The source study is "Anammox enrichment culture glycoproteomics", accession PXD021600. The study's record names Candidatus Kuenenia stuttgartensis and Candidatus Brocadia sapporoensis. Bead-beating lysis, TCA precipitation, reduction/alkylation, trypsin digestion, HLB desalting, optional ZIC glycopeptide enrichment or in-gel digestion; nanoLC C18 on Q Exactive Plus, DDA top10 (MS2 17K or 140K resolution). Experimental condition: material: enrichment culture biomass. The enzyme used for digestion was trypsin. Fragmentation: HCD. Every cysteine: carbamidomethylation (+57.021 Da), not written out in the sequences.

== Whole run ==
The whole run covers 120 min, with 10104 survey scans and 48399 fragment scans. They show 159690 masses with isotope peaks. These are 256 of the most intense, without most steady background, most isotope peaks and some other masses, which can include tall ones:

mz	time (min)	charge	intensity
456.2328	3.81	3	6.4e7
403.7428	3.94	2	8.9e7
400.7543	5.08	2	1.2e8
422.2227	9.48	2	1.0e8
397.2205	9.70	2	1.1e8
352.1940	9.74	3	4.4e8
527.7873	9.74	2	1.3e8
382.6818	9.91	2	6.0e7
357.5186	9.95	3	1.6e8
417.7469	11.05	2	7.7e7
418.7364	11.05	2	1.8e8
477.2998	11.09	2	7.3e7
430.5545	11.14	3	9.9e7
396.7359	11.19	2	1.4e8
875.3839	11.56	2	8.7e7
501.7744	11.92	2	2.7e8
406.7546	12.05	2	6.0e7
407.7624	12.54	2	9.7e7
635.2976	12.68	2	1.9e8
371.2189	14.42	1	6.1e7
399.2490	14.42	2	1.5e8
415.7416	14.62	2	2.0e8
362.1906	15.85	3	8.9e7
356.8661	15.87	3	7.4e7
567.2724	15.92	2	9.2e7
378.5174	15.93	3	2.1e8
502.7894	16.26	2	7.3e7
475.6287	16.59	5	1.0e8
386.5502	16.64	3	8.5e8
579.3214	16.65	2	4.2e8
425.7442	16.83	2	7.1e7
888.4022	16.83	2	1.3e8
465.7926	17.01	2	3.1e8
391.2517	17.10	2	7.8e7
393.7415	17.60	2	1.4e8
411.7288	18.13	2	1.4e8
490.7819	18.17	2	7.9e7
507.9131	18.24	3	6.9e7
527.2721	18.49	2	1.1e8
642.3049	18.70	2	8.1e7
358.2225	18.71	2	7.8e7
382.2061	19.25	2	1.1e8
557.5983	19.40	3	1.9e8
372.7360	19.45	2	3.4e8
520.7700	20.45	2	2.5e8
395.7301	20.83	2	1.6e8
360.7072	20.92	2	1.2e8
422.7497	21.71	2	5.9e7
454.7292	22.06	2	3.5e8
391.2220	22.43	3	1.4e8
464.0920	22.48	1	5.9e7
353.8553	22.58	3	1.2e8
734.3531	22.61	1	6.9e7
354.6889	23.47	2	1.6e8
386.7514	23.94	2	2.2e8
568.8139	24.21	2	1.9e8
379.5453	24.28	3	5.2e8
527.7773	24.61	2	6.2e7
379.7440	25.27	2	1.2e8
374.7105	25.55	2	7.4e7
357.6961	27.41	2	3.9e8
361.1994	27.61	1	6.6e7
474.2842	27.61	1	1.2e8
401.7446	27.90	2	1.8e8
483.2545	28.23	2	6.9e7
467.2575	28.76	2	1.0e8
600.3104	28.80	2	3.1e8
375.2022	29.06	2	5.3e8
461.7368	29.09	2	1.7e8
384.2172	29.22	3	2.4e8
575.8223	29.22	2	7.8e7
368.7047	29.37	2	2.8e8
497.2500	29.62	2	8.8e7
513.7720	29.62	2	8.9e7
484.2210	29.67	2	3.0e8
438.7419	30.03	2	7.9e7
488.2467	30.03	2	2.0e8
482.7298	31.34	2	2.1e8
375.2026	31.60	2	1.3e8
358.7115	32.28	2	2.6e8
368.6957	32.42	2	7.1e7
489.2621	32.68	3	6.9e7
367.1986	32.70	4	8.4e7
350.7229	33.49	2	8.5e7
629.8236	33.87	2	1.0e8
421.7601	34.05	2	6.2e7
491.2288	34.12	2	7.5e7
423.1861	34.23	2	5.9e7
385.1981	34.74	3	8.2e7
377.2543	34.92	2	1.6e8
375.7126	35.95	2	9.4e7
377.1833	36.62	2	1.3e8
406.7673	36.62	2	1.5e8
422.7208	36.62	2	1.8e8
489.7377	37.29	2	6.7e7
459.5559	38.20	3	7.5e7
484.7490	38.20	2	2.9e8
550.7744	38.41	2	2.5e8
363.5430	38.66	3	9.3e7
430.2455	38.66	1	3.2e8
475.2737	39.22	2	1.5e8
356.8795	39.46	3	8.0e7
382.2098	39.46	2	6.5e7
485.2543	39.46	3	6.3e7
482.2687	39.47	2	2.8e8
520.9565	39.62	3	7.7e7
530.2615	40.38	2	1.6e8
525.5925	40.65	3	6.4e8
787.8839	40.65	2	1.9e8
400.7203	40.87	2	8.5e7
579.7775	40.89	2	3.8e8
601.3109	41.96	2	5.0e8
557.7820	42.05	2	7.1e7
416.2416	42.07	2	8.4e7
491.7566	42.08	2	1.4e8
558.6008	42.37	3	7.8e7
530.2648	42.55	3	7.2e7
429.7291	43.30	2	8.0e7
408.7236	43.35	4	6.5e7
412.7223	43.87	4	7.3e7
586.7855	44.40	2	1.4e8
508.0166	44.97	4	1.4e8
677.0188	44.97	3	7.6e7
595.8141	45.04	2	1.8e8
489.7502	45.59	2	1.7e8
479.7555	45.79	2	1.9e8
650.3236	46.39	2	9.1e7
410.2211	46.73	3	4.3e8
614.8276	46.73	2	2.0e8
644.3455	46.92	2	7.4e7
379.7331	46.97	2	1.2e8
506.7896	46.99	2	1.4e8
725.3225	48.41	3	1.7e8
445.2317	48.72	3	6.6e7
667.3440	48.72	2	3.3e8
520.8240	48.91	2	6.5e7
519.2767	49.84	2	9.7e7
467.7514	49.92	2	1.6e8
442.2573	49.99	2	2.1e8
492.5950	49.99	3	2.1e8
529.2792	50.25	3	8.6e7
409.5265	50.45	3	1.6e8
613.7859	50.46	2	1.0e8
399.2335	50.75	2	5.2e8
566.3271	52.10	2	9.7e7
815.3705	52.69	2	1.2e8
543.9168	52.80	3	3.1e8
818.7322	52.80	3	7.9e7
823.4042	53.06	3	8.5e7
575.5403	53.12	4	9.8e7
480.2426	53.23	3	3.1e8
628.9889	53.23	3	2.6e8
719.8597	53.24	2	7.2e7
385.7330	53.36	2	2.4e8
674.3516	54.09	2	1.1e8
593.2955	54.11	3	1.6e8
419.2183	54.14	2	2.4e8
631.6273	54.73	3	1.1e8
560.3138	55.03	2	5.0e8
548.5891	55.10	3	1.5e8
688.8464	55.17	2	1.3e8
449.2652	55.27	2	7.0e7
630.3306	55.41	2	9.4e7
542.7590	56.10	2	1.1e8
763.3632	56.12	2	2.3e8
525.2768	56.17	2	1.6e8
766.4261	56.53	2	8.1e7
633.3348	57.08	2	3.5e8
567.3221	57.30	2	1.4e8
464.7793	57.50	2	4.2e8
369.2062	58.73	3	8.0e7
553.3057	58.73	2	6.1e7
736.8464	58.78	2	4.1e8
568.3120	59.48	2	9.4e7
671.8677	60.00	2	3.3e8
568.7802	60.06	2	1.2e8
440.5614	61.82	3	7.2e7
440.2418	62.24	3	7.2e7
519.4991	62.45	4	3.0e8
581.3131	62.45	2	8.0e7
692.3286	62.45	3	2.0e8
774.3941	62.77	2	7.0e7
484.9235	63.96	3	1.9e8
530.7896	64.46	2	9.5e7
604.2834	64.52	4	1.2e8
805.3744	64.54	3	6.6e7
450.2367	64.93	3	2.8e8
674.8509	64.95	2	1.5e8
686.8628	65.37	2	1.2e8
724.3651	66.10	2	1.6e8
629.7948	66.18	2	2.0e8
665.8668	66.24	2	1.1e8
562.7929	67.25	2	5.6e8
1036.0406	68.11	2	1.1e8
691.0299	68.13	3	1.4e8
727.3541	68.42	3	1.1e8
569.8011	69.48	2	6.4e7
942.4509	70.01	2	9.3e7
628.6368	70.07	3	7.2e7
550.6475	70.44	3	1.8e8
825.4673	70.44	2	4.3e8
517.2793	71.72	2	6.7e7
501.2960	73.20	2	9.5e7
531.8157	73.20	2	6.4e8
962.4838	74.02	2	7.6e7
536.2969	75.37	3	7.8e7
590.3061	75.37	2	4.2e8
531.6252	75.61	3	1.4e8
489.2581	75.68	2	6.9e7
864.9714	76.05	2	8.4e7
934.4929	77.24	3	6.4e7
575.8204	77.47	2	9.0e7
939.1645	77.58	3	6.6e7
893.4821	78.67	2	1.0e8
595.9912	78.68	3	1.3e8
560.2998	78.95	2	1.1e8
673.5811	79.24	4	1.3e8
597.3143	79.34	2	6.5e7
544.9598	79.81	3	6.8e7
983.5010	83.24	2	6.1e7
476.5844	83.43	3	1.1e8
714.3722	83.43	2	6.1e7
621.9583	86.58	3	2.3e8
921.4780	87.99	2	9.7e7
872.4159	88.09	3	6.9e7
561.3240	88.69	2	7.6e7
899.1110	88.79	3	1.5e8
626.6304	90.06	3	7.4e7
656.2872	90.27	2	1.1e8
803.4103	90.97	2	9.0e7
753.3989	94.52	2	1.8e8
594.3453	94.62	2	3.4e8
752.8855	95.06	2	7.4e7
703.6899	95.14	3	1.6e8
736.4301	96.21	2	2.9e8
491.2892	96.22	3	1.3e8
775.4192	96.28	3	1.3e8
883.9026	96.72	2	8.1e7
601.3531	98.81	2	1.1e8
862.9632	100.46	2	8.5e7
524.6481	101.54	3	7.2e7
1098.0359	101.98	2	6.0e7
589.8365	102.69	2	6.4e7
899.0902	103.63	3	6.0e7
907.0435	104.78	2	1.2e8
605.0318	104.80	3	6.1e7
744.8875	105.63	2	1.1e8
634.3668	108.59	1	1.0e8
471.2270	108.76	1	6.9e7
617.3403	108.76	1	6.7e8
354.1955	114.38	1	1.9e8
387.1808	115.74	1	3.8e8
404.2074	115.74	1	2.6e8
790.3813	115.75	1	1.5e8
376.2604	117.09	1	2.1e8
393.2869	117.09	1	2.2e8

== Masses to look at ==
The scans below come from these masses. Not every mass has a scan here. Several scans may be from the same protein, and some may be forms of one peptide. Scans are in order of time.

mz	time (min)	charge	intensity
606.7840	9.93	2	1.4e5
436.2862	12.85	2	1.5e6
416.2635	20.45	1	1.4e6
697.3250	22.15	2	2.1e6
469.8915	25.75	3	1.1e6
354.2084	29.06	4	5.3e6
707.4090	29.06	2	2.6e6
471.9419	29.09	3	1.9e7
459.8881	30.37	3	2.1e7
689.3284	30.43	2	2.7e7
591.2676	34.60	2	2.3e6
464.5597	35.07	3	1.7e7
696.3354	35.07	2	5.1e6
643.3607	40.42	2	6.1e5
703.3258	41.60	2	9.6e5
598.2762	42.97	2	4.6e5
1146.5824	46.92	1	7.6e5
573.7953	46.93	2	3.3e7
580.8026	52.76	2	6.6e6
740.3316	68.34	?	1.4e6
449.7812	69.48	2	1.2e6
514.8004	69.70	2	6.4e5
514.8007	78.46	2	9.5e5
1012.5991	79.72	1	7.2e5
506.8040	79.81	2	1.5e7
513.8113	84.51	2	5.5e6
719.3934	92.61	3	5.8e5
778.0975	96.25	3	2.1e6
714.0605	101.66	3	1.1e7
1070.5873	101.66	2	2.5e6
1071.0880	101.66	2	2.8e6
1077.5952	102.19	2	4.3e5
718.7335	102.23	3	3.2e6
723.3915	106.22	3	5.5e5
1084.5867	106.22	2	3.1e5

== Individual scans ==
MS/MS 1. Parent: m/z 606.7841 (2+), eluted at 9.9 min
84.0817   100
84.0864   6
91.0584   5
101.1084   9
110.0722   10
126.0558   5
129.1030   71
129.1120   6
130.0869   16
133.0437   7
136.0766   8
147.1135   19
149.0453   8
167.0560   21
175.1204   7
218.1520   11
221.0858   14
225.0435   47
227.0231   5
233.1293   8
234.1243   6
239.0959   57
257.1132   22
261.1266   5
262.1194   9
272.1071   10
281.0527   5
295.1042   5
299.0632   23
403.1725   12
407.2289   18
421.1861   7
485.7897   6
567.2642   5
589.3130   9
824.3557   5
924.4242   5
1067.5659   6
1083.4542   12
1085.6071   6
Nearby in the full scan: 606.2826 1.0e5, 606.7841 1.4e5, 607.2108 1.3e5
Assignments: y1 at 147.1135; y3 at 407.2289; y4 at 567.2642; y6 at 824.3557; y8 at 1083.4542; b6++ at 403.1725; y1-H2O at 129.1030; y1-NH3 at 130.0869; b2-NH3 at 272.1071; a1 at 101.1084; imm(K-NH3) at 84.0817; imm(C(cam)) at 133.0437; imm(Y) at 136.0766
Rank 1: KCVEQCPYK selected as M+1 - secure, 99%

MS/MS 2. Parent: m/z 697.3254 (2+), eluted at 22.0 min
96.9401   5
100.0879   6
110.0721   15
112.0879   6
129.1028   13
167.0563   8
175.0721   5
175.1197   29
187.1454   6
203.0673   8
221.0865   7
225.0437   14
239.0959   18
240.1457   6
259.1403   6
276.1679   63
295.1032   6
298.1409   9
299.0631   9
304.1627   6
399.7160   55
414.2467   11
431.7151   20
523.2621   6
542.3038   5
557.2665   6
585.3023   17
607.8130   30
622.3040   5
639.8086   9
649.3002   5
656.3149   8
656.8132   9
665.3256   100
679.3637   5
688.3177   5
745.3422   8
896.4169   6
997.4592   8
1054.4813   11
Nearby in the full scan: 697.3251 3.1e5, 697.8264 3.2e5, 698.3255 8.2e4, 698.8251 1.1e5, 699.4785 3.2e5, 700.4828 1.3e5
Assignments: y1 at 175.1197; y2 at 276.1679; y5 at 649.3002; y7++ at 431.7151; y11++ at 639.8086; b2 at 203.0673; y2-NH3 at 259.1403; y5-CH4SO at 585.3023; y7-CH4SO++ at 399.7160; y11-CH4SO++ at 607.8130; b3-H2O at 298.1409; b10-CH4SO at 1054.4813; a2 at 175.0721; precursor-CH4SO++ at 665.3256; precursor-H2O++ at 688.3177; imm(R-NH3) at 112.0879
Rank 1: DSLTDGRPM[+15.9949]ETR - secure, 99%

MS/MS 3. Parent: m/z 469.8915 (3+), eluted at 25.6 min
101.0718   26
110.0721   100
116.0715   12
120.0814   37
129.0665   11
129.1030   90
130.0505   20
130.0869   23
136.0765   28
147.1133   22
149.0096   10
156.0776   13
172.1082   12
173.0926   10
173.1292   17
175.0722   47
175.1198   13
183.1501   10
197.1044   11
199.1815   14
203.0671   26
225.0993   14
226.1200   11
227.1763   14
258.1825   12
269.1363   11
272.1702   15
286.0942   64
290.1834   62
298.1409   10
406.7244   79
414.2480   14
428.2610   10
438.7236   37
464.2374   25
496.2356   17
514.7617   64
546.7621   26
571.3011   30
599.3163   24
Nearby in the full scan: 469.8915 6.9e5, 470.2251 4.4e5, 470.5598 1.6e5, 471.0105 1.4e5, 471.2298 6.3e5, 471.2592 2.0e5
Assignments: y1 at 175.1198; y7++ at 438.7236; y8++ at 496.2356; y9++ at 546.7621; b2 at 203.0671; y7-CH4SO++ at 406.7244; y8-CH4SO++ at 464.2374; y9-CH4SO++ at 514.7617; b3-H2O at 298.1409; a2 at 175.0722
Rank 1: DSLTDGR[+14.0157]PM[+15.9949]ETR - outside chance, 25% or DSLTDGRPM[+15.9949]E[+14.0157]TR - outside chance, 10% or DSLTDGRPM[+15.9949]ETR[+14.0157] - outside chance, 5%
The fragments leave the site open.

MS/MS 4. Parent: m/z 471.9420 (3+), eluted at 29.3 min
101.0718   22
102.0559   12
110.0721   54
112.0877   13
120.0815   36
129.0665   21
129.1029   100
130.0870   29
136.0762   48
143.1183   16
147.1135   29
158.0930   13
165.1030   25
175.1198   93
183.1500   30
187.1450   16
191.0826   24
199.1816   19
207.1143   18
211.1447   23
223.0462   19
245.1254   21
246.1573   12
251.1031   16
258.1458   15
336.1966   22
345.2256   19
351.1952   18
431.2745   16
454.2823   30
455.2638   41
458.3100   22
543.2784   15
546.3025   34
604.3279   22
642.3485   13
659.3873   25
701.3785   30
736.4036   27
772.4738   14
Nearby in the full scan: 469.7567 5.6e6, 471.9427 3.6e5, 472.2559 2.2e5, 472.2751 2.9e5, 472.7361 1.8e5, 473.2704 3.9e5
Assignments: y1 at 175.1198; y3 at 431.2745; y4 at 546.3025; y5 at 659.3873; y6 at 772.4738; b2 at 258.1458; b5 at 543.2784; b6 at 642.3485; y1-NH3 at 158.0930; imm(Q) at 101.0718; imm(E) at 102.0559; imm(R-NH3) at 112.0877
Rank 1: KEDGIVLIDQKR - secure, 99%

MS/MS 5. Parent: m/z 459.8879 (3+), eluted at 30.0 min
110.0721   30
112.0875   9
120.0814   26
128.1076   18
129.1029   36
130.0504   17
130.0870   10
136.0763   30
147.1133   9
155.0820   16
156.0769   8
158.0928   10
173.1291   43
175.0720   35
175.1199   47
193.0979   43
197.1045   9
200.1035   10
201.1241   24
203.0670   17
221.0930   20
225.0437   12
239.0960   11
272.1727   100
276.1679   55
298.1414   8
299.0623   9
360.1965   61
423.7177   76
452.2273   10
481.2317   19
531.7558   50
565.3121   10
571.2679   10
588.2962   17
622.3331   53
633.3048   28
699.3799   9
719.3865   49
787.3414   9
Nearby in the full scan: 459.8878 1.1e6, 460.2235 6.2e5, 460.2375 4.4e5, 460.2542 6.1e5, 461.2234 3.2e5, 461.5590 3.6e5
Against scan 2, the neutral mass is about 15.99 Da lighter. Recurring here: that scan's b2, y1 and y2. Shifted by that mass, divided by the ion's charge: that scan's y5 to 633.3048, y7++ to 423.7177.
Assignments: y1 at 175.1199; y2 at 276.1679; y5 at 633.3048; y7++ at 423.7177; y8++ at 481.2317; y9++ at 531.7558; y10++ at 588.2962; b2 at 203.0670; y1-NH3 at 158.0928; b3-H2O at 298.1414; a2 at 175.0720; imm(R-NH3) at 112.0875
Rank 1: DSLTDGRPMETR - secure, 99%

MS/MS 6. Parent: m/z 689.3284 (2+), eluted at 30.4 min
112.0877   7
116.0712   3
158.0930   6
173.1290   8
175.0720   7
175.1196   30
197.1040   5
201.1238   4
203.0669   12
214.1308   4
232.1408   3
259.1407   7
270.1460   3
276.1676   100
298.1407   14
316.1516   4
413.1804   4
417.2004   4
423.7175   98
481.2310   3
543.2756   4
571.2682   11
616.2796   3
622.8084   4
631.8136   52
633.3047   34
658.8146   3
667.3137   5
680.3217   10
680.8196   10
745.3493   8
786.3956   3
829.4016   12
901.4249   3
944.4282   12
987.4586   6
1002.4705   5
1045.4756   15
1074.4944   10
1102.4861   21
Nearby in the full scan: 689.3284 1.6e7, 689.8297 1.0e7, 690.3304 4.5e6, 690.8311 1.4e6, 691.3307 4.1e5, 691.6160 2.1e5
The same neutral mass as scan 5, at another charge and at about the same time. The peaks in common include that scan's b2, y1, y2, y5, y7++ and y8++.
Assignments: y1 at 175.1196; y2 at 276.1676; y5 at 633.3047; y7++ at 423.7175; y8++ at 481.2310; y11++ at 631.8136; b2 at 203.0669; b3 at 316.1516; b4 at 417.2004; b7 at 745.3493; b10 at 1102.4861; y1-NH3 at 158.0930; y2-NH3 at 259.1407; y5-NH3 at 616.2796; y7-NH3 at 829.4016; y8-NH3 at 944.4282; y9-NH3 at 1045.4756; y11-H2O++ at 622.8084; b3-H2O at 298.1407; a2 at 175.0720; a10 at 1074.4944; precursor-H2O++ at 680.3217; precursor-NH3++ at 680.8196; int SL-CO at 173.1290; int SL at 201.1238; int GR at 214.1308; imm(R-NH3) at 112.0877
Rank 1: DSLTDGRPMETR - secure, 99%

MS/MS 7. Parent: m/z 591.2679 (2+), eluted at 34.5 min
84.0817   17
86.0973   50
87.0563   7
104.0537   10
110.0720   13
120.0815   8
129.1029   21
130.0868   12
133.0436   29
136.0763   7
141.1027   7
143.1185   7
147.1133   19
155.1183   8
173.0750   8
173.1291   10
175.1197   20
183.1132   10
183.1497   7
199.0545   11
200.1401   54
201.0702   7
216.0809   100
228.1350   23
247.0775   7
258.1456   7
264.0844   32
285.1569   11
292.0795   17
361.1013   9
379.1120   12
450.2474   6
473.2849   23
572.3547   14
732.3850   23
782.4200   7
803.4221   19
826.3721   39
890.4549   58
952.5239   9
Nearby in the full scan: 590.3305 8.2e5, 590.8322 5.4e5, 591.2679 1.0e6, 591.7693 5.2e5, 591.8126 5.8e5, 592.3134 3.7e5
Assignments: y1 at 175.1197; y4 at 473.2849; y5 at 572.3547; y6 at 732.3850; y7 at 803.4221; y8 at 890.4549; b2 at 292.0795; b3 at 379.1120; b3-H2O at 361.1013; a1 at 133.0436; a2 at 264.0844; int VGQ at 285.1569; imm(L/I) at 86.0973; imm(M) at 104.0537
Rank 1: CMSACVGQIR - secure, 99%

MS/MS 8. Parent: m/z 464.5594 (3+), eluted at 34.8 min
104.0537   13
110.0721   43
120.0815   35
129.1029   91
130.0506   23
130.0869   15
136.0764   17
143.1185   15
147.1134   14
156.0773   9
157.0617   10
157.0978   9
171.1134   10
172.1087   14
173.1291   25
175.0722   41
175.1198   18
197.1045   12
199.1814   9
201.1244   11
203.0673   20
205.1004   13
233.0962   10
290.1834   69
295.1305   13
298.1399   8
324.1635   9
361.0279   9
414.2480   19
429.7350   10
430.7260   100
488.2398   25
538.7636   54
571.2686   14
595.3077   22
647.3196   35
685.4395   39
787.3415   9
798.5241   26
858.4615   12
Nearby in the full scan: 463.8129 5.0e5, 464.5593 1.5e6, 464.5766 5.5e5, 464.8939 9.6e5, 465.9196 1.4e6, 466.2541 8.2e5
Assignments: y1 at 175.1198; y5 at 647.3196; y5++ at 324.1635; y7++ at 430.7260; y8++ at 488.2398; y9++ at 538.7636; y10++ at 595.3077; b2 at 203.0673; b3-H2O at 298.1399; a2 at 175.0722; imm(M) at 104.0537
Rank 1: DSLTDGRPME[+14.0157]TR - uncertain, 45% or DSLTDGRPMETR[+14.0157] - outside chance, 35%
The fragments leave the site open.

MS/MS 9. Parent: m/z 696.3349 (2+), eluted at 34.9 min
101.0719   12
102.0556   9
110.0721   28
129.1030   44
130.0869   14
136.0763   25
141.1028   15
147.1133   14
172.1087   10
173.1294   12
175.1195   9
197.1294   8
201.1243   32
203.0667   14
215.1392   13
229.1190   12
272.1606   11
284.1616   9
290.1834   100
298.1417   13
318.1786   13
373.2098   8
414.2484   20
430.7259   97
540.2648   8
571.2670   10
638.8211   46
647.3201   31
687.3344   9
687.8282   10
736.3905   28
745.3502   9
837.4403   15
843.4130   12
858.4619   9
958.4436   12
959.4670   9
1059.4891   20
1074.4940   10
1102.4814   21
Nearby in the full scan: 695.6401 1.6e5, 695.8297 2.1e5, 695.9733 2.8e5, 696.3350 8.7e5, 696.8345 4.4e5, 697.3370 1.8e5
Assignments: y2 at 290.1834; y5 at 647.3201; y7++ at 430.7259; y11++ at 638.8211; b2 at 203.0667; b7 at 745.3502; b10 at 1102.4814; y1-NH3 at 172.1087; y7-NH3 at 843.4130; y8-NH3 at 958.4436; y9-NH3 at 1059.4891; b3-H2O at 298.1417; a10 at 1074.4940; precursor-H2O++ at 687.3344; precursor-NH3++ at 687.8282; int SL-CO at 173.1294; int LT-H2O at 197.1294; int SL at 201.1243; int LT at 215.1392; imm(E) at 102.0556
Rank 1: DSLTDGRPMETR[+14.0157] - outside chance, 35%

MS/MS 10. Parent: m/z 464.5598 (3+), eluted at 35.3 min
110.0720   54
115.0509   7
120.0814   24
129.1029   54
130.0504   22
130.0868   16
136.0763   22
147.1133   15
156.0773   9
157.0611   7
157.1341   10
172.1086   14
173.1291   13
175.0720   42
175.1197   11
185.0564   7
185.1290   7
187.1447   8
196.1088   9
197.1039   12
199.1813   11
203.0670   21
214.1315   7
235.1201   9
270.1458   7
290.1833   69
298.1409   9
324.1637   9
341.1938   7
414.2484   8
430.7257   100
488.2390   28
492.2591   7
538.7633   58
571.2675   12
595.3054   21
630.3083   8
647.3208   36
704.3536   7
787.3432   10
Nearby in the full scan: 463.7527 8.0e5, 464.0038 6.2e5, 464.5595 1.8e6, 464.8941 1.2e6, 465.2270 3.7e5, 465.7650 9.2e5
Against scan 6, the neutral mass is about 14.02 Da heavier. Recurring here: scan 6's b2. Moved by the same mass, divided by the ion's charge: scan 6's y2 to 290.1833, y5 to 647.3208, y7++ to 430.7257, y8++ to 488.2390.
Assignments: y2 at 290.1833; y5 at 647.3208; y5++ at 324.1637; y7++ at 430.7257; y8++ at 488.2390; y9++ at 538.7633; y10++ at 595.3054; b2 at 203.0670; y1-NH3 at 172.1086; y11-NH3++ at 630.3083; b2-H2O at 185.0564; b3-H2O at 298.1409; a2 at 175.0720; int GR at 214.1315
Rank 1: DSLTDGRPMETR[+14.0157] - uncertain, 60% or DSLTDGRPME[+14.0157]TR - outside chance, 25%
The fragments leave the site open.

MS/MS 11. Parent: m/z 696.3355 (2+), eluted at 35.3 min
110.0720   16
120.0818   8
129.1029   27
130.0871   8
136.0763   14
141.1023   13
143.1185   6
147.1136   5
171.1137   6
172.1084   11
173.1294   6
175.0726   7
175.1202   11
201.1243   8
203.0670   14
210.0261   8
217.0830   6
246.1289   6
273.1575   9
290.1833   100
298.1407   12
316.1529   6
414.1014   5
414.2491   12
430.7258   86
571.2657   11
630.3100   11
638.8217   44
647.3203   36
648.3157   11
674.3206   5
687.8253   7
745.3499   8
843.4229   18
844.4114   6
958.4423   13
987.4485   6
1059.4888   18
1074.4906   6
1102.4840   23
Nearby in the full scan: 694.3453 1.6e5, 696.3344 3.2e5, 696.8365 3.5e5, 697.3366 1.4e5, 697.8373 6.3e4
Compared with scan 6, the neutral mass is about 14.01 Da heavier. Shared peaks include that scan's b2, b3, b7 and b10. Shifted by that mass, divided by the ion's charge: that scan's y2 to 290.1833, y5 to 647.3203, y7++ to 430.7258, y11++ to 638.8217.
Assignments: y2 at 290.1833; y5 at 647.3203; y7++ at 430.7258; y11++ at 638.8217; b2 at 203.0670; b3 at 316.1529; b7 at 745.3499; b10 at 1102.4840; y1-NH3 at 172.1084; y2-NH3 at 273.1575; y7-NH3 at 843.4229; y8-NH3 at 958.4423; y9-NH3 at 1059.4888; y11-NH3++ at 630.3100; b3-H2O at 298.1407; a2 at 175.0726; a10 at 1074.4906; precursor-NH3++ at 687.8253; int SL-CO at 173.1294; int SL at 201.1243; int TD at 217.0830
Rank 1: DSLTDGRPMETR[+14.0157] - probable, 85%

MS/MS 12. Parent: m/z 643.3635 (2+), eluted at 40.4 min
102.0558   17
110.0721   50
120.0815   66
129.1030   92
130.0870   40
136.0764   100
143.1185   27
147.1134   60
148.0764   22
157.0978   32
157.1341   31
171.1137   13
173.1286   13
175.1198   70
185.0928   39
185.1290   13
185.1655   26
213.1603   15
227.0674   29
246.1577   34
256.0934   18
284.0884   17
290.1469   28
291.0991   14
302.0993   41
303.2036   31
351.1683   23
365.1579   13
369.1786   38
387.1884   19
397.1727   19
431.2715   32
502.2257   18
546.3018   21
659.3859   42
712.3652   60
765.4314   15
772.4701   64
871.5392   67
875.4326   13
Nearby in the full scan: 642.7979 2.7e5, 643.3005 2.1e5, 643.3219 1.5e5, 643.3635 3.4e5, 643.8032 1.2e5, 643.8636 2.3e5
Compared with scan 4, the neutral mass is about 128.09 Da lighter. Shared peaks include scan 4's y1, y3, y4, y5 and y6.
Assignments: y1 at 175.1198; y3 at 431.2715; y4 at 546.3018; y5 at 659.3859; y6 at 772.4701; y7 at 871.5392; b3 at 302.0993; b2-H2O at 227.0674; b3-H2O at 284.0884; b4-H2O at 397.1727; a1 at 102.0558
Rank 1: EDGIVLIDQKR - secure, 99%

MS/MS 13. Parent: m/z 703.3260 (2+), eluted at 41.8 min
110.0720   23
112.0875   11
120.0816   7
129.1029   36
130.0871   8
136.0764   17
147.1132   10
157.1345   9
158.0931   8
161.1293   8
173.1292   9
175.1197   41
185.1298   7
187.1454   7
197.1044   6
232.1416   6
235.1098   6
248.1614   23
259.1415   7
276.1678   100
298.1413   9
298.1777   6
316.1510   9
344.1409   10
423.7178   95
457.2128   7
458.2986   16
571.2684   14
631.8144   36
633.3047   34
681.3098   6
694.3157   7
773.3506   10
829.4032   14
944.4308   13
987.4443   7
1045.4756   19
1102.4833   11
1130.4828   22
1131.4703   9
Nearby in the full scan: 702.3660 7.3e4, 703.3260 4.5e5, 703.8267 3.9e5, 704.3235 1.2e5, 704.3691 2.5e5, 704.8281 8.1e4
Compared with scan 6, this peptide measures about 28.00 Da heavier. The peaks in common include that scan's y1, y2, y5, y7++ and y11++. Shifted by that mass: that scan's b7 to 773.3506, b10 to 1130.4828.
Assignments: y1 at 175.1197; y2 at 276.1678; y5 at 633.3047; y7++ at 423.7178; y11++ at 631.8144; b7 at 773.3506; b10 at 1130.4828; y1-NH3 at 158.0931; y2-NH3 at 259.1415; y7-NH3 at 829.4032; y8-NH3 at 944.4308; y9-NH3 at 1045.4756; a3 at 316.1510; a10 at 1102.4833; precursor-H2O++ at 694.3157; imm(R-NH3) at 112.0875
Rank 1: [+27.9949]-DSLTDGRPMETR - probable, 85%

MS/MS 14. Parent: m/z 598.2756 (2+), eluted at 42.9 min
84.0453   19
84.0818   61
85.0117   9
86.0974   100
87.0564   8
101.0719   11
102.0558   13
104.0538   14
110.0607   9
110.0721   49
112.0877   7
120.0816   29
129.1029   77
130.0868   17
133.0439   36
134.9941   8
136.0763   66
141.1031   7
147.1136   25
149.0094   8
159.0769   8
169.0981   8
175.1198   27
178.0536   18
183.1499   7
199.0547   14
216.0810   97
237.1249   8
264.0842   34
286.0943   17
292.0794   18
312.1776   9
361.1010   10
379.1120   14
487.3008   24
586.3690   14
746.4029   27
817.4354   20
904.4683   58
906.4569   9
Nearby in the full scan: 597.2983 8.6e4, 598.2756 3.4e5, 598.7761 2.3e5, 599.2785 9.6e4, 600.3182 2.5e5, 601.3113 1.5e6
Assignments: nothing assigned
Rank 1: no peptide assigned

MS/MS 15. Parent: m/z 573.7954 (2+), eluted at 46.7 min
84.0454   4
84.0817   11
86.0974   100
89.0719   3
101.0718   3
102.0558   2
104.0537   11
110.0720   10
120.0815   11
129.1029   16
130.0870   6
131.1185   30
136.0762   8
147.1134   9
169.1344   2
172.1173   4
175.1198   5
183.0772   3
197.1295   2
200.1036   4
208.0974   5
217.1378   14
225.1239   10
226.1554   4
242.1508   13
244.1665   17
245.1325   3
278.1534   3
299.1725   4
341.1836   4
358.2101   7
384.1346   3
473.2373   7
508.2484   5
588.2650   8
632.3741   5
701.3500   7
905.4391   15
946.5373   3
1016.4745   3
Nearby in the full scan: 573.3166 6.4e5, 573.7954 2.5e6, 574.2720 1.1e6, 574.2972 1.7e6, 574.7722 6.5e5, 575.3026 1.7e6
Assignments: y1 at 147.1134; y2 at 244.1665; y3 at 358.2101; y4 at 473.2373; y5 at 588.2650; y6 at 701.3500; y8 at 905.4391; b2 at 242.1508; b3 at 299.1725; y1-H2O at 129.1029; y1-NH3 at 130.0870; y2-H2O at 226.1554; y3-NH3 at 341.1836; y9-NH3 at 1016.4745; y9-H2O++ at 508.2484; b2-NH3 at 225.1239; imm(Q-NH3) at 84.0454; imm(K-NH3) at 84.0817; imm(L/I) at 86.0974; imm(Q) at 101.0718; imm(F) at 120.0815
Rank 1: LQGFLDDNPK - secure, 99%

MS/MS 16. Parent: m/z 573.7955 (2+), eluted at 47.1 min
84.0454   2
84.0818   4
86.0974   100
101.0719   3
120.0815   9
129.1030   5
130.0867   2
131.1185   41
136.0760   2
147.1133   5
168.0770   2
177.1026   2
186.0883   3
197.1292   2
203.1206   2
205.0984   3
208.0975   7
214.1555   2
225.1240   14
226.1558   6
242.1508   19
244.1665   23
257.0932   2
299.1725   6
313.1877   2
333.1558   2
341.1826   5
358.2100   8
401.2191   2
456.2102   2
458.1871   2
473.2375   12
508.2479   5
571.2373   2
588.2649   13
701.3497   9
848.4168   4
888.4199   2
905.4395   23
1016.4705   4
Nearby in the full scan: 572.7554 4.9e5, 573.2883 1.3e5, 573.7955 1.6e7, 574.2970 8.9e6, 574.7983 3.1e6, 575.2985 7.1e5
Same precursor as scan 15 and at about the same time. The peaks in common include scan 15's b3, y1, y2, y3, y4, y5, y6 and y8.
Assignments: y1 at 147.1133; y2 at 244.1665; y3 at 358.2100; y4 at 473.2375; y5 at 588.2649; y6 at 701.3497; y7 at 848.4168; y8 at 905.4395; b2 at 242.1508; b3 at 299.1725; y1-H2O at 129.1030; y1-NH3 at 130.0867; y2-H2O at 226.1558; y3-NH3 at 341.1826; y4-NH3 at 456.2102; y5-NH3 at 571.2373; y8-NH3 at 888.4199; y9-NH3 at 1016.4705; y9-H2O++ at 508.2479; b2-NH3 at 225.1240; a2 at 214.1555; int GF-CO at 177.1026; int QG at 186.0883; int GF at 205.0984; int QGF at 333.1558; int LDDN at 458.1871; imm(Q-NH3) at 84.0454; imm(K-NH3) at 84.0818; imm(L/I) at 86.0974; imm(Q) at 101.0719; imm(F) at 120.0815
Rank 1: LQGFLDDNPK - secure, 99%

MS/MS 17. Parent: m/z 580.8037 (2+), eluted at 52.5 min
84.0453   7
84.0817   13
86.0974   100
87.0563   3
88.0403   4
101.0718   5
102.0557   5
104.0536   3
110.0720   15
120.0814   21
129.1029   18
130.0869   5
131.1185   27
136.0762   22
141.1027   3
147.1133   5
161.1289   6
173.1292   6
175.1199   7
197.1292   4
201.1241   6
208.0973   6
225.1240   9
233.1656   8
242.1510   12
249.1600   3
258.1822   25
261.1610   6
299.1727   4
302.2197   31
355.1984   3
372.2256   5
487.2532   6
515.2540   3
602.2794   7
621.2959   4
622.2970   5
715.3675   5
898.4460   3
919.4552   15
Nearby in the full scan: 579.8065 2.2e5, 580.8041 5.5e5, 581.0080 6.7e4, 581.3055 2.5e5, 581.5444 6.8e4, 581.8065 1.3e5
Assignments: nothing assigned
Rank 1: unknown

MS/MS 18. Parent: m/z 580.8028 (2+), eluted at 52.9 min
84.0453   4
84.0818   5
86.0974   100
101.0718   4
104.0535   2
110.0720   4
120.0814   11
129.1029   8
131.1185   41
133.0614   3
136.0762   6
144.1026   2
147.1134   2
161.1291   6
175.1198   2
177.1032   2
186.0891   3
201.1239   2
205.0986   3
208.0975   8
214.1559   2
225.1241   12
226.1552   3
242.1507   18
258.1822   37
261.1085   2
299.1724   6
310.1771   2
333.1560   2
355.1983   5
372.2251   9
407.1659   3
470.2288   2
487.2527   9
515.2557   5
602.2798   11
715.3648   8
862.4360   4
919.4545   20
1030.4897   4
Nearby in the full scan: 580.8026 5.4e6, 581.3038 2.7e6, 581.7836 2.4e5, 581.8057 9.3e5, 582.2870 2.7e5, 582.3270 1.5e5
Assignments: nothing assigned
Rank 1: no peptide assigned

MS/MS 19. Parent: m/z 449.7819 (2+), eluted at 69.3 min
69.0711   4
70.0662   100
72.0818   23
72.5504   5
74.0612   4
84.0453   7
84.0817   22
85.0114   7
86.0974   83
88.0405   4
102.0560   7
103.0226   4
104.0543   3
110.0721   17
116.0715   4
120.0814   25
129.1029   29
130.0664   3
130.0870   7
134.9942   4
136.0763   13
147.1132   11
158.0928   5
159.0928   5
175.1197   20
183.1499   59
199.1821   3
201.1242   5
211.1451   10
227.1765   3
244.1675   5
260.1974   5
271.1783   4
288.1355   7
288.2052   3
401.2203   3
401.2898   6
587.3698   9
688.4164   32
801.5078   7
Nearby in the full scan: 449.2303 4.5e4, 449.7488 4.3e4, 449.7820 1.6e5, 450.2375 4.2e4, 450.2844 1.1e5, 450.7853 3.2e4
Assignments: y1 at 175.1197; y2 at 288.2052; y3 at 401.2898; y4 at 587.3698; y5 at 688.4164; y6 at 801.5078; b2 at 211.1451; y1-NH3 at 158.0928; y2-NH3 at 271.1783; a2 at 183.1499; int LI-CO at 199.1821; int LI at 227.1765; int TW at 288.1355; int ITW at 401.2203; imm(P) at 70.0662; imm(T) at 74.0612; imm(L/I) at 86.0974; imm(W) at 159.0928
Rank 1: PITWLIR - secure, 99%

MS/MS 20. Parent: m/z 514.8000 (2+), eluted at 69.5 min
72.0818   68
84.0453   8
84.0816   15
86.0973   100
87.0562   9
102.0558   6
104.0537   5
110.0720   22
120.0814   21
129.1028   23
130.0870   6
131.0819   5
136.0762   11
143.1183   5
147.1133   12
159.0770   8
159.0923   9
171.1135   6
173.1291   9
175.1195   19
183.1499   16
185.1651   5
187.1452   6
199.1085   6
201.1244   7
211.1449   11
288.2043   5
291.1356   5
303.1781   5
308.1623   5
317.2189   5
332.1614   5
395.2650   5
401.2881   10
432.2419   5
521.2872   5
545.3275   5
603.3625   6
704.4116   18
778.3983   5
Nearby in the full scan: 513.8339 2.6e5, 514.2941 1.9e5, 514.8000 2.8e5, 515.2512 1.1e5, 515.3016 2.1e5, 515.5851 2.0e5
Against scan 19, the neutral mass is about 130.04 Da heavier. Shared peaks include scan 19's y1, y2 and y3.
Assignments: y1 at 175.1195; y2 at 288.2043; y3 at 401.2881; y4 at 603.3625; y5 at 704.4116; b3-NH3 at 308.1623; a1 at 87.0562; imm(L/I) at 86.0973; imm(W) at 159.0923
Rank 1: NPITW[+15.9949]LIR - probable, 90%

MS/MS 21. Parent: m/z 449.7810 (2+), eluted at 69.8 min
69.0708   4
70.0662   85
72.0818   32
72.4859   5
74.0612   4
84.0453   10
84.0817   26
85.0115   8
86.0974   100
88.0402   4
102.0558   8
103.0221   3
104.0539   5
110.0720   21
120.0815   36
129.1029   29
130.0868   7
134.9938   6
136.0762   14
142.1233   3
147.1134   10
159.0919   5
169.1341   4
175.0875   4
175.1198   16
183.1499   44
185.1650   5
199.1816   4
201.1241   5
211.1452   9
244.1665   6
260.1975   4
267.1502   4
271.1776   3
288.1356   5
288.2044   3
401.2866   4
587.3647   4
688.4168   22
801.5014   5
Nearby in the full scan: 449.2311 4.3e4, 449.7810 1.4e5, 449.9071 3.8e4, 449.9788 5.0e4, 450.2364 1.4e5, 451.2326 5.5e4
The same precursor as scan 19 and at about the same time. Shared peaks include scan 19's b2, y1, y2, y3, y4, y5 and y6.
Assignments: y1 at 175.1198; y2 at 288.2044; y3 at 401.2866; y4 at 587.3647; y5 at 688.4168; y6 at 801.5014; b2 at 211.1452; y2-NH3 at 271.1776; a2 at 183.1499; int TW at 288.1356; imm(P) at 70.0662; imm(T) at 74.0612; imm(L/I) at 86.0974; imm(W) at 159.0919
Rank 1: PITWLIR - probable, 95%

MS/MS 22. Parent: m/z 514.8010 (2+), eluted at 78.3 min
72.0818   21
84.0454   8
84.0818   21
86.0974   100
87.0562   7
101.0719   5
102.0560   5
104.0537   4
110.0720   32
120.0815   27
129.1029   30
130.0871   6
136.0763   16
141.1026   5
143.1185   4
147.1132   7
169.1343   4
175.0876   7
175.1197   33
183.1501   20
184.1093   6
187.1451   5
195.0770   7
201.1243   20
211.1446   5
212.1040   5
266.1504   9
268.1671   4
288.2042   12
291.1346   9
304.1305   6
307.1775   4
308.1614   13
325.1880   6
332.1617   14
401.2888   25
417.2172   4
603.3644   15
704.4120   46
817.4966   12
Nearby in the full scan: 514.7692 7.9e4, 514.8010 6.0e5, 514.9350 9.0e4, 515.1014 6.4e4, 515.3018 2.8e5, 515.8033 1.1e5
Same precursor as scan 20, but 9 min later. Shared peaks include scan 20's y1, y2, y3, y4 and y5.
Assignments: y1 at 175.1197; y2 at 288.2042; y3 at 401.2888; y4 at 603.3644; y5 at 704.4120; y6 at 817.4966; b2 at 212.1040; b3 at 325.1880; b2-NH3 at 195.0770; b3-H2O at 307.1775; b3-NH3 at 308.1614; a1 at 87.0562; a2 at 184.1093; int PI-CO at 183.1501; int PI at 211.1446; int TW[+15.9949] at 304.1305; int ITW[+15.9949] at 417.2172; imm(L/I) at 86.0974
Rank 1: NPITW[+15.9949]LIR - probable, 90%

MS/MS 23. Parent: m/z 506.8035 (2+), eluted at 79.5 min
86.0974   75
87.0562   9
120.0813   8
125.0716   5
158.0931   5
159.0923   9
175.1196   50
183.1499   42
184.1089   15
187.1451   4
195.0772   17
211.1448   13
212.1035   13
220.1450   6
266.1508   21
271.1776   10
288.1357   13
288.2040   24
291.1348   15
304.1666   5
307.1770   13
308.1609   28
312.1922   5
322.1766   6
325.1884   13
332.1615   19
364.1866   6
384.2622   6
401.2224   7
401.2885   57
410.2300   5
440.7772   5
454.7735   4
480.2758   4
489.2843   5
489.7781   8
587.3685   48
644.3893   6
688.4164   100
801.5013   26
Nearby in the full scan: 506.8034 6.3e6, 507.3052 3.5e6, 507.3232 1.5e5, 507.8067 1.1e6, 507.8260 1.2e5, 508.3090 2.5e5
Relative to scan 20, the neutral mass is about 15.99 Da lighter. Shared peaks include scan 20's y1, y2 and y3. Moved by the same mass: scan 20's y4 to 587.3685, y5 to 688.4164.
Assignments: y1 at 175.1196; y2 at 288.2040; y3 at 401.2885; y4 at 587.3685; y5 at 688.4164; y6 at 801.5013; b2 at 212.1035; b3 at 325.1884; y1-NH3 at 158.0931; y2-NH3 at 271.1776; y3-NH3 at 384.2622; y7-H2O++ at 440.7772; b2-NH3 at 195.0772; b3-H2O at 307.1770; b3-NH3 at 308.1609; a1 at 87.0562; a2 at 184.1089; int PI-CO at 183.1499; int PI at 211.1448; int TW at 288.1357; int PIT at 312.1922; int ITW at 401.2224; imm(L/I) at 86.0974; imm(W) at 159.0923
Rank 1: NPITWLIR - secure, 99%

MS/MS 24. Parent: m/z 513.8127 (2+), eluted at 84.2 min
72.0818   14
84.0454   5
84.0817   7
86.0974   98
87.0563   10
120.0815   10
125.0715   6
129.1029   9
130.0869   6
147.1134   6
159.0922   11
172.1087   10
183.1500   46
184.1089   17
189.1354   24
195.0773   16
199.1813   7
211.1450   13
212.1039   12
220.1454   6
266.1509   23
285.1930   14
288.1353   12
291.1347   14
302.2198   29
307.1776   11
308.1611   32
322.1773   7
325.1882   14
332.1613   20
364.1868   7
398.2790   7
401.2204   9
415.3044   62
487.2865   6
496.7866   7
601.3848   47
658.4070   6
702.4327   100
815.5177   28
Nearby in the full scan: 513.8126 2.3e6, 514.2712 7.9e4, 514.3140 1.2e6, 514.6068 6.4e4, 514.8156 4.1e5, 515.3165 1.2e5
Against scan 23, this peptide measures about 14.02 Da heavier. Recurring here: scan 23's b2 and b3. Moved by the same mass: that scan's y1 to 189.1354, y2 to 302.2198, y3 to 415.3044, y4 to 601.3848, y5 to 702.4327.
Assignments: y1 at 189.1354; y2 at 302.2198; y3 at 415.3044; y4 at 601.3848; y5 at 702.4327; y6 at 815.5177; b2 at 212.1039; b3 at 325.1882; y1-NH3 at 172.1087; y2-NH3 at 285.1930; y3-NH3 at 398.2790; b2-NH3 at 195.0773; b3-H2O at 307.1776; b3-NH3 at 308.1611; a1 at 87.0563; a2 at 184.1089; int PI-CO at 183.1500; int PI at 211.1450; int TW at 288.1353; int ITW at 401.2204; imm(L/I) at 86.0974; imm(W) at 159.0922
Rank 1: NPITWLIR[+14.0157] - probable, 90%

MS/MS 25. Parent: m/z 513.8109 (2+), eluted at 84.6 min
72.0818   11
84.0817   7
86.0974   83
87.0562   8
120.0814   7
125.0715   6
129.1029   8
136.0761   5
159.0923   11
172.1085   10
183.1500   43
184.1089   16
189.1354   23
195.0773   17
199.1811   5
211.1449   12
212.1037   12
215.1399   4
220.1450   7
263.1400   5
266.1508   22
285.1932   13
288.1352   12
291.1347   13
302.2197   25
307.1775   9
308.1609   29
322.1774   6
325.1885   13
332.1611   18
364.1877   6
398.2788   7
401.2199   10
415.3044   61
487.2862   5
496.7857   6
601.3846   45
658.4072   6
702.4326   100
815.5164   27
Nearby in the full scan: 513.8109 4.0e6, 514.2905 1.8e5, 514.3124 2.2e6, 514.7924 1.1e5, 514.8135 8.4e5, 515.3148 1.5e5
The same precursor as scan 24 and at about the same time. Shared peaks include that scan's b2, b3, y1, y2, y3, y4, y5 and y6.
Assignments: y1 at 189.1354; y2 at 302.2197; y3 at 415.3044; y4 at 601.3846; y5 at 702.4326; y6 at 815.5164; b2 at 212.1037; b3 at 325.1885; y1-NH3 at 172.1085; y2-NH3 at 285.1932; y3-NH3 at 398.2788; b2-NH3 at 195.0773; b3-H2O at 307.1775; b3-NH3 at 308.1609; a1 at 87.0562; a2 at 184.1089; int PI-CO at 183.1500; int PI at 211.1449; int IT at 215.1399; int TW at 288.1352; int ITW at 401.2199; imm(L/I) at 86.0974; imm(W) at 159.0923
Rank 1: NPITWLIR[+14.0157] - probable, 90%

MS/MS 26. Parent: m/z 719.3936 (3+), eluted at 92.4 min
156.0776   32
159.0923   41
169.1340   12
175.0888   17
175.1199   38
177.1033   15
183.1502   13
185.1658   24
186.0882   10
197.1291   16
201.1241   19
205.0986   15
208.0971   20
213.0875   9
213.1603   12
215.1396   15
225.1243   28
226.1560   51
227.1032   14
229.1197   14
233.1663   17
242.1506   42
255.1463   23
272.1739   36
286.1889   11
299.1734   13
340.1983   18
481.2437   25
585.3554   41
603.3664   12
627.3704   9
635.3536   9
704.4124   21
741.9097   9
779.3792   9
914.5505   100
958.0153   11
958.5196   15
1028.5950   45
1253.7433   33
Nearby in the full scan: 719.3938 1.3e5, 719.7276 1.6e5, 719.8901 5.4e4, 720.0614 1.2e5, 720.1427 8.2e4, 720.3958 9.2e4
Relative to scan 22, the neutral mass is about 1127.57 Da heavier. Recurring here: that scan's y1, y4 and y5.
Assignments: y1 at 175.1199; y4 at 603.3664; y5 at 704.4124; y7 at 914.5505; y8 at 1028.5950; y10 at 1253.7433; y10++ at 627.3704; y12++ at 741.9097; y16++ at 958.0153; b2 at 242.1506; b3 at 299.1734; y4-H2O at 585.3554; b2-NH3 at 225.1243; int GF-CO at 177.1033; int QG at 186.0882; int IT-H2O at 197.1291; int LD-CO at 201.1241; int GF at 205.0986; int IT at 215.1396; int PK at 226.1560; int LD at 229.1197; int NPK at 340.1983; imm(W) at 159.0923; y16++ M+1 at 958.5196
Rank 1: LQGFLDDNPKNPITW[+15.9949]LIR - favoured, 70%

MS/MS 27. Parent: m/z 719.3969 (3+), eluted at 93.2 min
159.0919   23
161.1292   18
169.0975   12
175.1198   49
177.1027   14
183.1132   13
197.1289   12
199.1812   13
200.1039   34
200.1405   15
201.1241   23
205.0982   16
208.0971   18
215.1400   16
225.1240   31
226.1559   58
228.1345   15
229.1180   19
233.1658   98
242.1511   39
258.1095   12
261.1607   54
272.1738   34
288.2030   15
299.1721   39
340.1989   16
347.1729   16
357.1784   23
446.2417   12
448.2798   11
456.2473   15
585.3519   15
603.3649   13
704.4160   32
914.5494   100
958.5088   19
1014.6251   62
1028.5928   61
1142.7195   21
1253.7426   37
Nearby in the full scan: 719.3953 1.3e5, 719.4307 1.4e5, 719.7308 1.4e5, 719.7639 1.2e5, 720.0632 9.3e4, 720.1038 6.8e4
Assignments: y1 at 175.1198; y2 at 288.2030; y4 at 603.3649; y5 at 704.4160; y7 at 914.5494; y8 at 1028.5928; y10 at 1253.7426; b2 at 242.1511; b3 at 299.1721; b4 at 446.2417; y4-H2O at 585.3519; b2-NH3 at 225.1240; int NPK at 340.1989; imm(W) at 159.0919
Rank 1: LQGFLDDNPKNPITW[+15.9949]LIR - uncertain, 40%

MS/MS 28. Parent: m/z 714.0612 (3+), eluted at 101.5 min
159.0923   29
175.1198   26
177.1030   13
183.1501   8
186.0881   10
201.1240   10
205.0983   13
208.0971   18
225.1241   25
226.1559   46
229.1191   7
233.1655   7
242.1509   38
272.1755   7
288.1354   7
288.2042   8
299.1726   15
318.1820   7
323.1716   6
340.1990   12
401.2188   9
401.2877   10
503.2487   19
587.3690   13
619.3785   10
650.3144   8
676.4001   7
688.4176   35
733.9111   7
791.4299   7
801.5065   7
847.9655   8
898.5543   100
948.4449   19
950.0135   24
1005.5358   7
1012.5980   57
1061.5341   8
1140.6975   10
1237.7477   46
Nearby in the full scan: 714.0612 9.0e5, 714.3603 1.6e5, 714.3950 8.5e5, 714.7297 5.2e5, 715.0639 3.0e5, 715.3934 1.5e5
Relative to scan 16, the neutral mass is about 993.59 Da heavier. Shared peaks include scan 16's b2 and b3. Shifted by that mass: scan 16's y1 to 1140.6975 (y9 here), y2 to 1237.7477 (y10 here).
Assignments: y1 at 175.1198; y2 at 288.2042; y3 at 401.2877; y4 at 587.3690; y5 at 688.4176; y6 at 801.5065; y7 at 898.5543; y8 at 1012.5980; y9 at 1140.6975; y10 at 1237.7477; y10++ at 619.3785; y11++ at 676.4001; y12++ at 733.9111; y13++ at 791.4299; y14++ at 847.9655; y16++ at 950.0135; b2 at 242.1509; b3 at 299.1726; y17-NH3++ at 1005.5358; b2-NH3 at 225.1241; int GF-CO at 177.1030; int QG at 186.0881; int LD-CO at 201.1240; int GF at 205.0983; int PK at 226.1559; int LD at 229.1191; int TW at 288.1354; int GFL at 318.1820; int NPK at 340.1990; int ITW at 401.2188; imm(W) at 159.0923
Rank 1: LQGFLDDNPKNPITWLIR - secure, 99%

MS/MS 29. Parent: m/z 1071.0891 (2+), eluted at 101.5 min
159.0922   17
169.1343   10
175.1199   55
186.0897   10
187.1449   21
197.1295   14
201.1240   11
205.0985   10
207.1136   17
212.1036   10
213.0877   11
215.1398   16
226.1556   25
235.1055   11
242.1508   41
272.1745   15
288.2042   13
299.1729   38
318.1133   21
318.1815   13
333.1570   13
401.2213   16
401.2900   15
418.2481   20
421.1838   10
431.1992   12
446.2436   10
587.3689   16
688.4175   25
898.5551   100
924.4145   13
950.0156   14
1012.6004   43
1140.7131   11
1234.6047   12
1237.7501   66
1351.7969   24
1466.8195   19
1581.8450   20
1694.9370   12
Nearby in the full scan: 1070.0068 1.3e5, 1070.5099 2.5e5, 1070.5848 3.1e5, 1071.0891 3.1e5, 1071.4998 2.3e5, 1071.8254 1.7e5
Assignments: y1 at 175.1199; y2 at 288.2042; y3 at 401.2900; y4 at 587.3689; y5 at 688.4175; y7 at 898.5551; y8 at 1012.6004; y10 at 1237.7501; y11 at 1351.7969; y12 at 1466.8195; y13 at 1581.8450; y14 at 1694.9370; y16++ at 950.0156; b2 at 242.1508; b3 at 299.1729; b4 at 446.2436; a4 at 418.2481; int QG at 186.0897; int IT-CO at 187.1449; int IT-H2O at 197.1295; int GF at 205.0985; int NP at 212.1036; int IT at 215.1398; int PK at 226.1556; int GFL at 318.1815; int QGF at 333.1570; int ITW at 401.2213; imm(W) at 159.0922
Rank 1: LQGFLDDNPKNPITWLIR selected as M+1 - secure, 99%

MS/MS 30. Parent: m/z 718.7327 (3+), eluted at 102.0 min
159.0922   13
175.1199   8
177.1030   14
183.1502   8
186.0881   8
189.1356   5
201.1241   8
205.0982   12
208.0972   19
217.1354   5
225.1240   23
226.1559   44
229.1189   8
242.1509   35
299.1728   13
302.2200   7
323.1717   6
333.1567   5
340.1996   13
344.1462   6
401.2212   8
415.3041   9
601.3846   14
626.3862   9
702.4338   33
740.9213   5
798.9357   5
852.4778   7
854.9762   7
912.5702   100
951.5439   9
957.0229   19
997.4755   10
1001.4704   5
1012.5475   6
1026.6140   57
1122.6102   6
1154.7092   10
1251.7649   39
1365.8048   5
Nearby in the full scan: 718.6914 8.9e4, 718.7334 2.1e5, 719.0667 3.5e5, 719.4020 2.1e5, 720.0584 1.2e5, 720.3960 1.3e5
Against scan 28, this peptide measures about 14.01 Da heavier. Shared peaks include scan 28's b2 and b3. Moved by the same mass: that scan's y1 to 189.1356, y2 to 302.2200, y3 to 415.3041, y4 to 601.3846, y5 to 702.4338.
Assignments: y1 at 189.1356; y2 at 302.2200; y3 at 415.3041; y4 at 601.3846; y5 at 702.4338; y7 at 912.5702; y8 at 1026.6140; y9 at 1154.7092; y10 at 1251.7649; y10++ at 626.3862; y11 at 1365.8048; y12++ at 740.9213; y14++ at 854.9762; y16++ at 957.0229; b2 at 242.1509; b3 at 299.1728; y17-NH3++ at 1012.5475; b2-NH3 at 225.1240; int GF-CO at 177.1030; int QG at 186.0881; int LD-CO at 201.1241; int GF at 205.0982; int PK at 226.1559; int LD at 229.1189; int QGF at 333.1567; int NPK at 340.1996; int LDD at 344.1462; int ITW at 401.2212; imm(W) at 159.0922
Rank 1: LQGFLDDNPKNPITWLIR[+14.0157] - probable, 90%

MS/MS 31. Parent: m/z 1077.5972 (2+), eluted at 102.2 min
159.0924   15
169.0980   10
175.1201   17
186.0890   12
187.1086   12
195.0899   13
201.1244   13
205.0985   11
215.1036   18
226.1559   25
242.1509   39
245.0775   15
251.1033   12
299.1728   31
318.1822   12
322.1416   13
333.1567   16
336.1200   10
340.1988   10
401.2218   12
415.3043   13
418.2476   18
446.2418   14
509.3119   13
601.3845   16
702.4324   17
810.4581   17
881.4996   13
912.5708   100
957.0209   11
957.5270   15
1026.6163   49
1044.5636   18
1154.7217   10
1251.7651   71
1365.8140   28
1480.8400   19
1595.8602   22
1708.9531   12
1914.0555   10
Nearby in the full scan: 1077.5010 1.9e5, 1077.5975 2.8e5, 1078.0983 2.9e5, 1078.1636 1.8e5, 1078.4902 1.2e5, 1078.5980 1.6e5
Assignments: y3 at 415.3043; y4 at 601.3845; y5 at 702.4324; y7 at 912.5708; y8 at 1026.6163; y10 at 1251.7651; y11 at 1365.8140; y12 at 1480.8400; y13 at 1595.8602; y14 at 1708.9531; y16++ at 957.0209; b2 at 242.1509; b3 at 299.1728; b4 at 446.2418; a4 at 418.2476; int QG at 186.0890; int GF at 205.0985; int PK at 226.1559; int GFL at 318.1822; int QGF at 333.1567; int NPK at 340.1988; int ITW at 401.2218; imm(W) at 159.0924; y16++ M+1 at 957.5270
Rank 1: LQGFLDDNPKNPITWLIR[+14.0157] - outside chance, 30%

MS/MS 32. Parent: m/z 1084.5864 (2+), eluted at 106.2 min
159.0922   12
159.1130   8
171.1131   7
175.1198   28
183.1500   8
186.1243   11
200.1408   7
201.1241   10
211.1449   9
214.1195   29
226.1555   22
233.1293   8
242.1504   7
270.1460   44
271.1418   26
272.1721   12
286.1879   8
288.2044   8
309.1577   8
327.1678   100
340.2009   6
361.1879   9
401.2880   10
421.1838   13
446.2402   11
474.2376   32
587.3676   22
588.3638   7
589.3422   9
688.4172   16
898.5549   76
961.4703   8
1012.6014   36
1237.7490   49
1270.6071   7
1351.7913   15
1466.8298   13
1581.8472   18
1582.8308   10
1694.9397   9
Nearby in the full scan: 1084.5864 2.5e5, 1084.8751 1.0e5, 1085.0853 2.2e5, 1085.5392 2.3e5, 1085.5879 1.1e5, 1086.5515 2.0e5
Compared with scan 28, this peptide measures about 28.00 Da heavier. Recurring here: that scan's y1, y2, y3, y4, y5, y7, y8 and y10. Shifted by that mass: scan 28's b2 to 270.1460, b3 to 327.1678.
Assignments: y1 at 175.1198; y2 at 288.2044; y3 at 401.2880; y4 at 587.3676; y5 at 688.4172; y7 at 898.5549; y8 at 1012.6014; y10 at 1237.7490; y11 at 1351.7913; y12 at 1466.8298; y13 at 1581.8472; y14 at 1694.9397; b2 at 270.1460; b3 at 327.1678; b4 at 474.2376; b11 at 1270.6071; b3-H2O at 309.1577; a2 at 242.1504; a4 at 446.2402; int PI-CO at 183.1500; int PI at 211.1449; int PK at 226.1555; int NPK at 340.2009; imm(W) at 159.0922
Rank 1: [+27.9949]-LQGFLDDNPKNPITWLIR - probable, 90%

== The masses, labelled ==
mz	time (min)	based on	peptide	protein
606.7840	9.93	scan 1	KCVEQCPYK selected as M+1	narH
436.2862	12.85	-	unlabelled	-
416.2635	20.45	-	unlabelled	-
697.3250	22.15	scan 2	DSLTDGRPM[+15.9949]ETR	narH
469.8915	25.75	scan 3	DSLTDGR[+14.0157]PM[+15.9949]ETR (only a guess)	narH, if the peptide is right
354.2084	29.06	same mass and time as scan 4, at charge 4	KEDGIVLIDQKR	narH
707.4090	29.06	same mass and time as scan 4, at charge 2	KEDGIVLIDQKR	narH
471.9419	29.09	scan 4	KEDGIVLIDQKR	narH
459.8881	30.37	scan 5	DSLTDGRPMETR	narH
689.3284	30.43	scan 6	DSLTDGRPMETR	narH
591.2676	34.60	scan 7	CMSACVGQIR	narH
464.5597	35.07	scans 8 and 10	DSLTDGRPMETR[+14.0157] (site uncertain)	narH
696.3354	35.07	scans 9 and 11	DSLTDGRPMETR[+14.0157]	narH
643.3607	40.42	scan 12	EDGIVLIDQKR	narH
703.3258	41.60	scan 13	[+27.9949]-DSLTDGRPMETR	narH
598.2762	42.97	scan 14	unlabelled	-
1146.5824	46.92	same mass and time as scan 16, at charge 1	LQGFLDDNPK	narH
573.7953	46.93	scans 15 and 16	LQGFLDDNPK	narH
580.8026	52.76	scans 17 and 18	unlabelled	-
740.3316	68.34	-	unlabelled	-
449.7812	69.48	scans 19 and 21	PITWLIR	narH
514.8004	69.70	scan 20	NPITW[+15.9949]LIR	narH
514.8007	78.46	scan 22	NPITW[+15.9949]LIR	narH
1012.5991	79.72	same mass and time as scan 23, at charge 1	NPITWLIR	narH
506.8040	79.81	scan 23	NPITWLIR	narH
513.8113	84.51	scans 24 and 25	NPITWLIR[+14.0157]	narH
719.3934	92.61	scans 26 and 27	LQGFLDDNPKNPITW[+15.9949]LIR (uncertain)	narH, if the peptide is right
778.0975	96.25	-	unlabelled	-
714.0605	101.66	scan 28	LQGFLDDNPKNPITWLIR	narH
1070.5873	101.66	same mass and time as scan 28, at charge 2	LQGFLDDNPKNPITWLIR	narH
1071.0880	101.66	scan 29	LQGFLDDNPKNPITWLIR selected as M+1	narH
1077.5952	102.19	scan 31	LQGFLDDNPKNPITWLIR[+14.0157] (only a guess)	narH, if the peptide is right
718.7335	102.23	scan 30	LQGFLDDNPKNPITWLIR[+14.0157]	narH
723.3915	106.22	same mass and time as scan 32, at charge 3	[+27.9949]-LQGFLDDNPKNPITWLIR	narH
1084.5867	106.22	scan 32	[+27.9949]-LQGFLDDNPKNPITWLIR	narH

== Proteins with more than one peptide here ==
- Scans 1, 2, 4, 5, 6, 7, 10, 11, 12, 13, 15, 16, 19, 20, 21, 22, 23, 24, 25, 28, 29, 30 and 32: 9 peptides of Nitrite oxidoreductase subunit B (narH, Q1PZD5, Kuenenia stuttgartiensis). These scans cover residues 196-207, 213-221 and 246-285 of its 410 residues. Scans 3, 8, 9, 26, 27 and 31 may belong here too.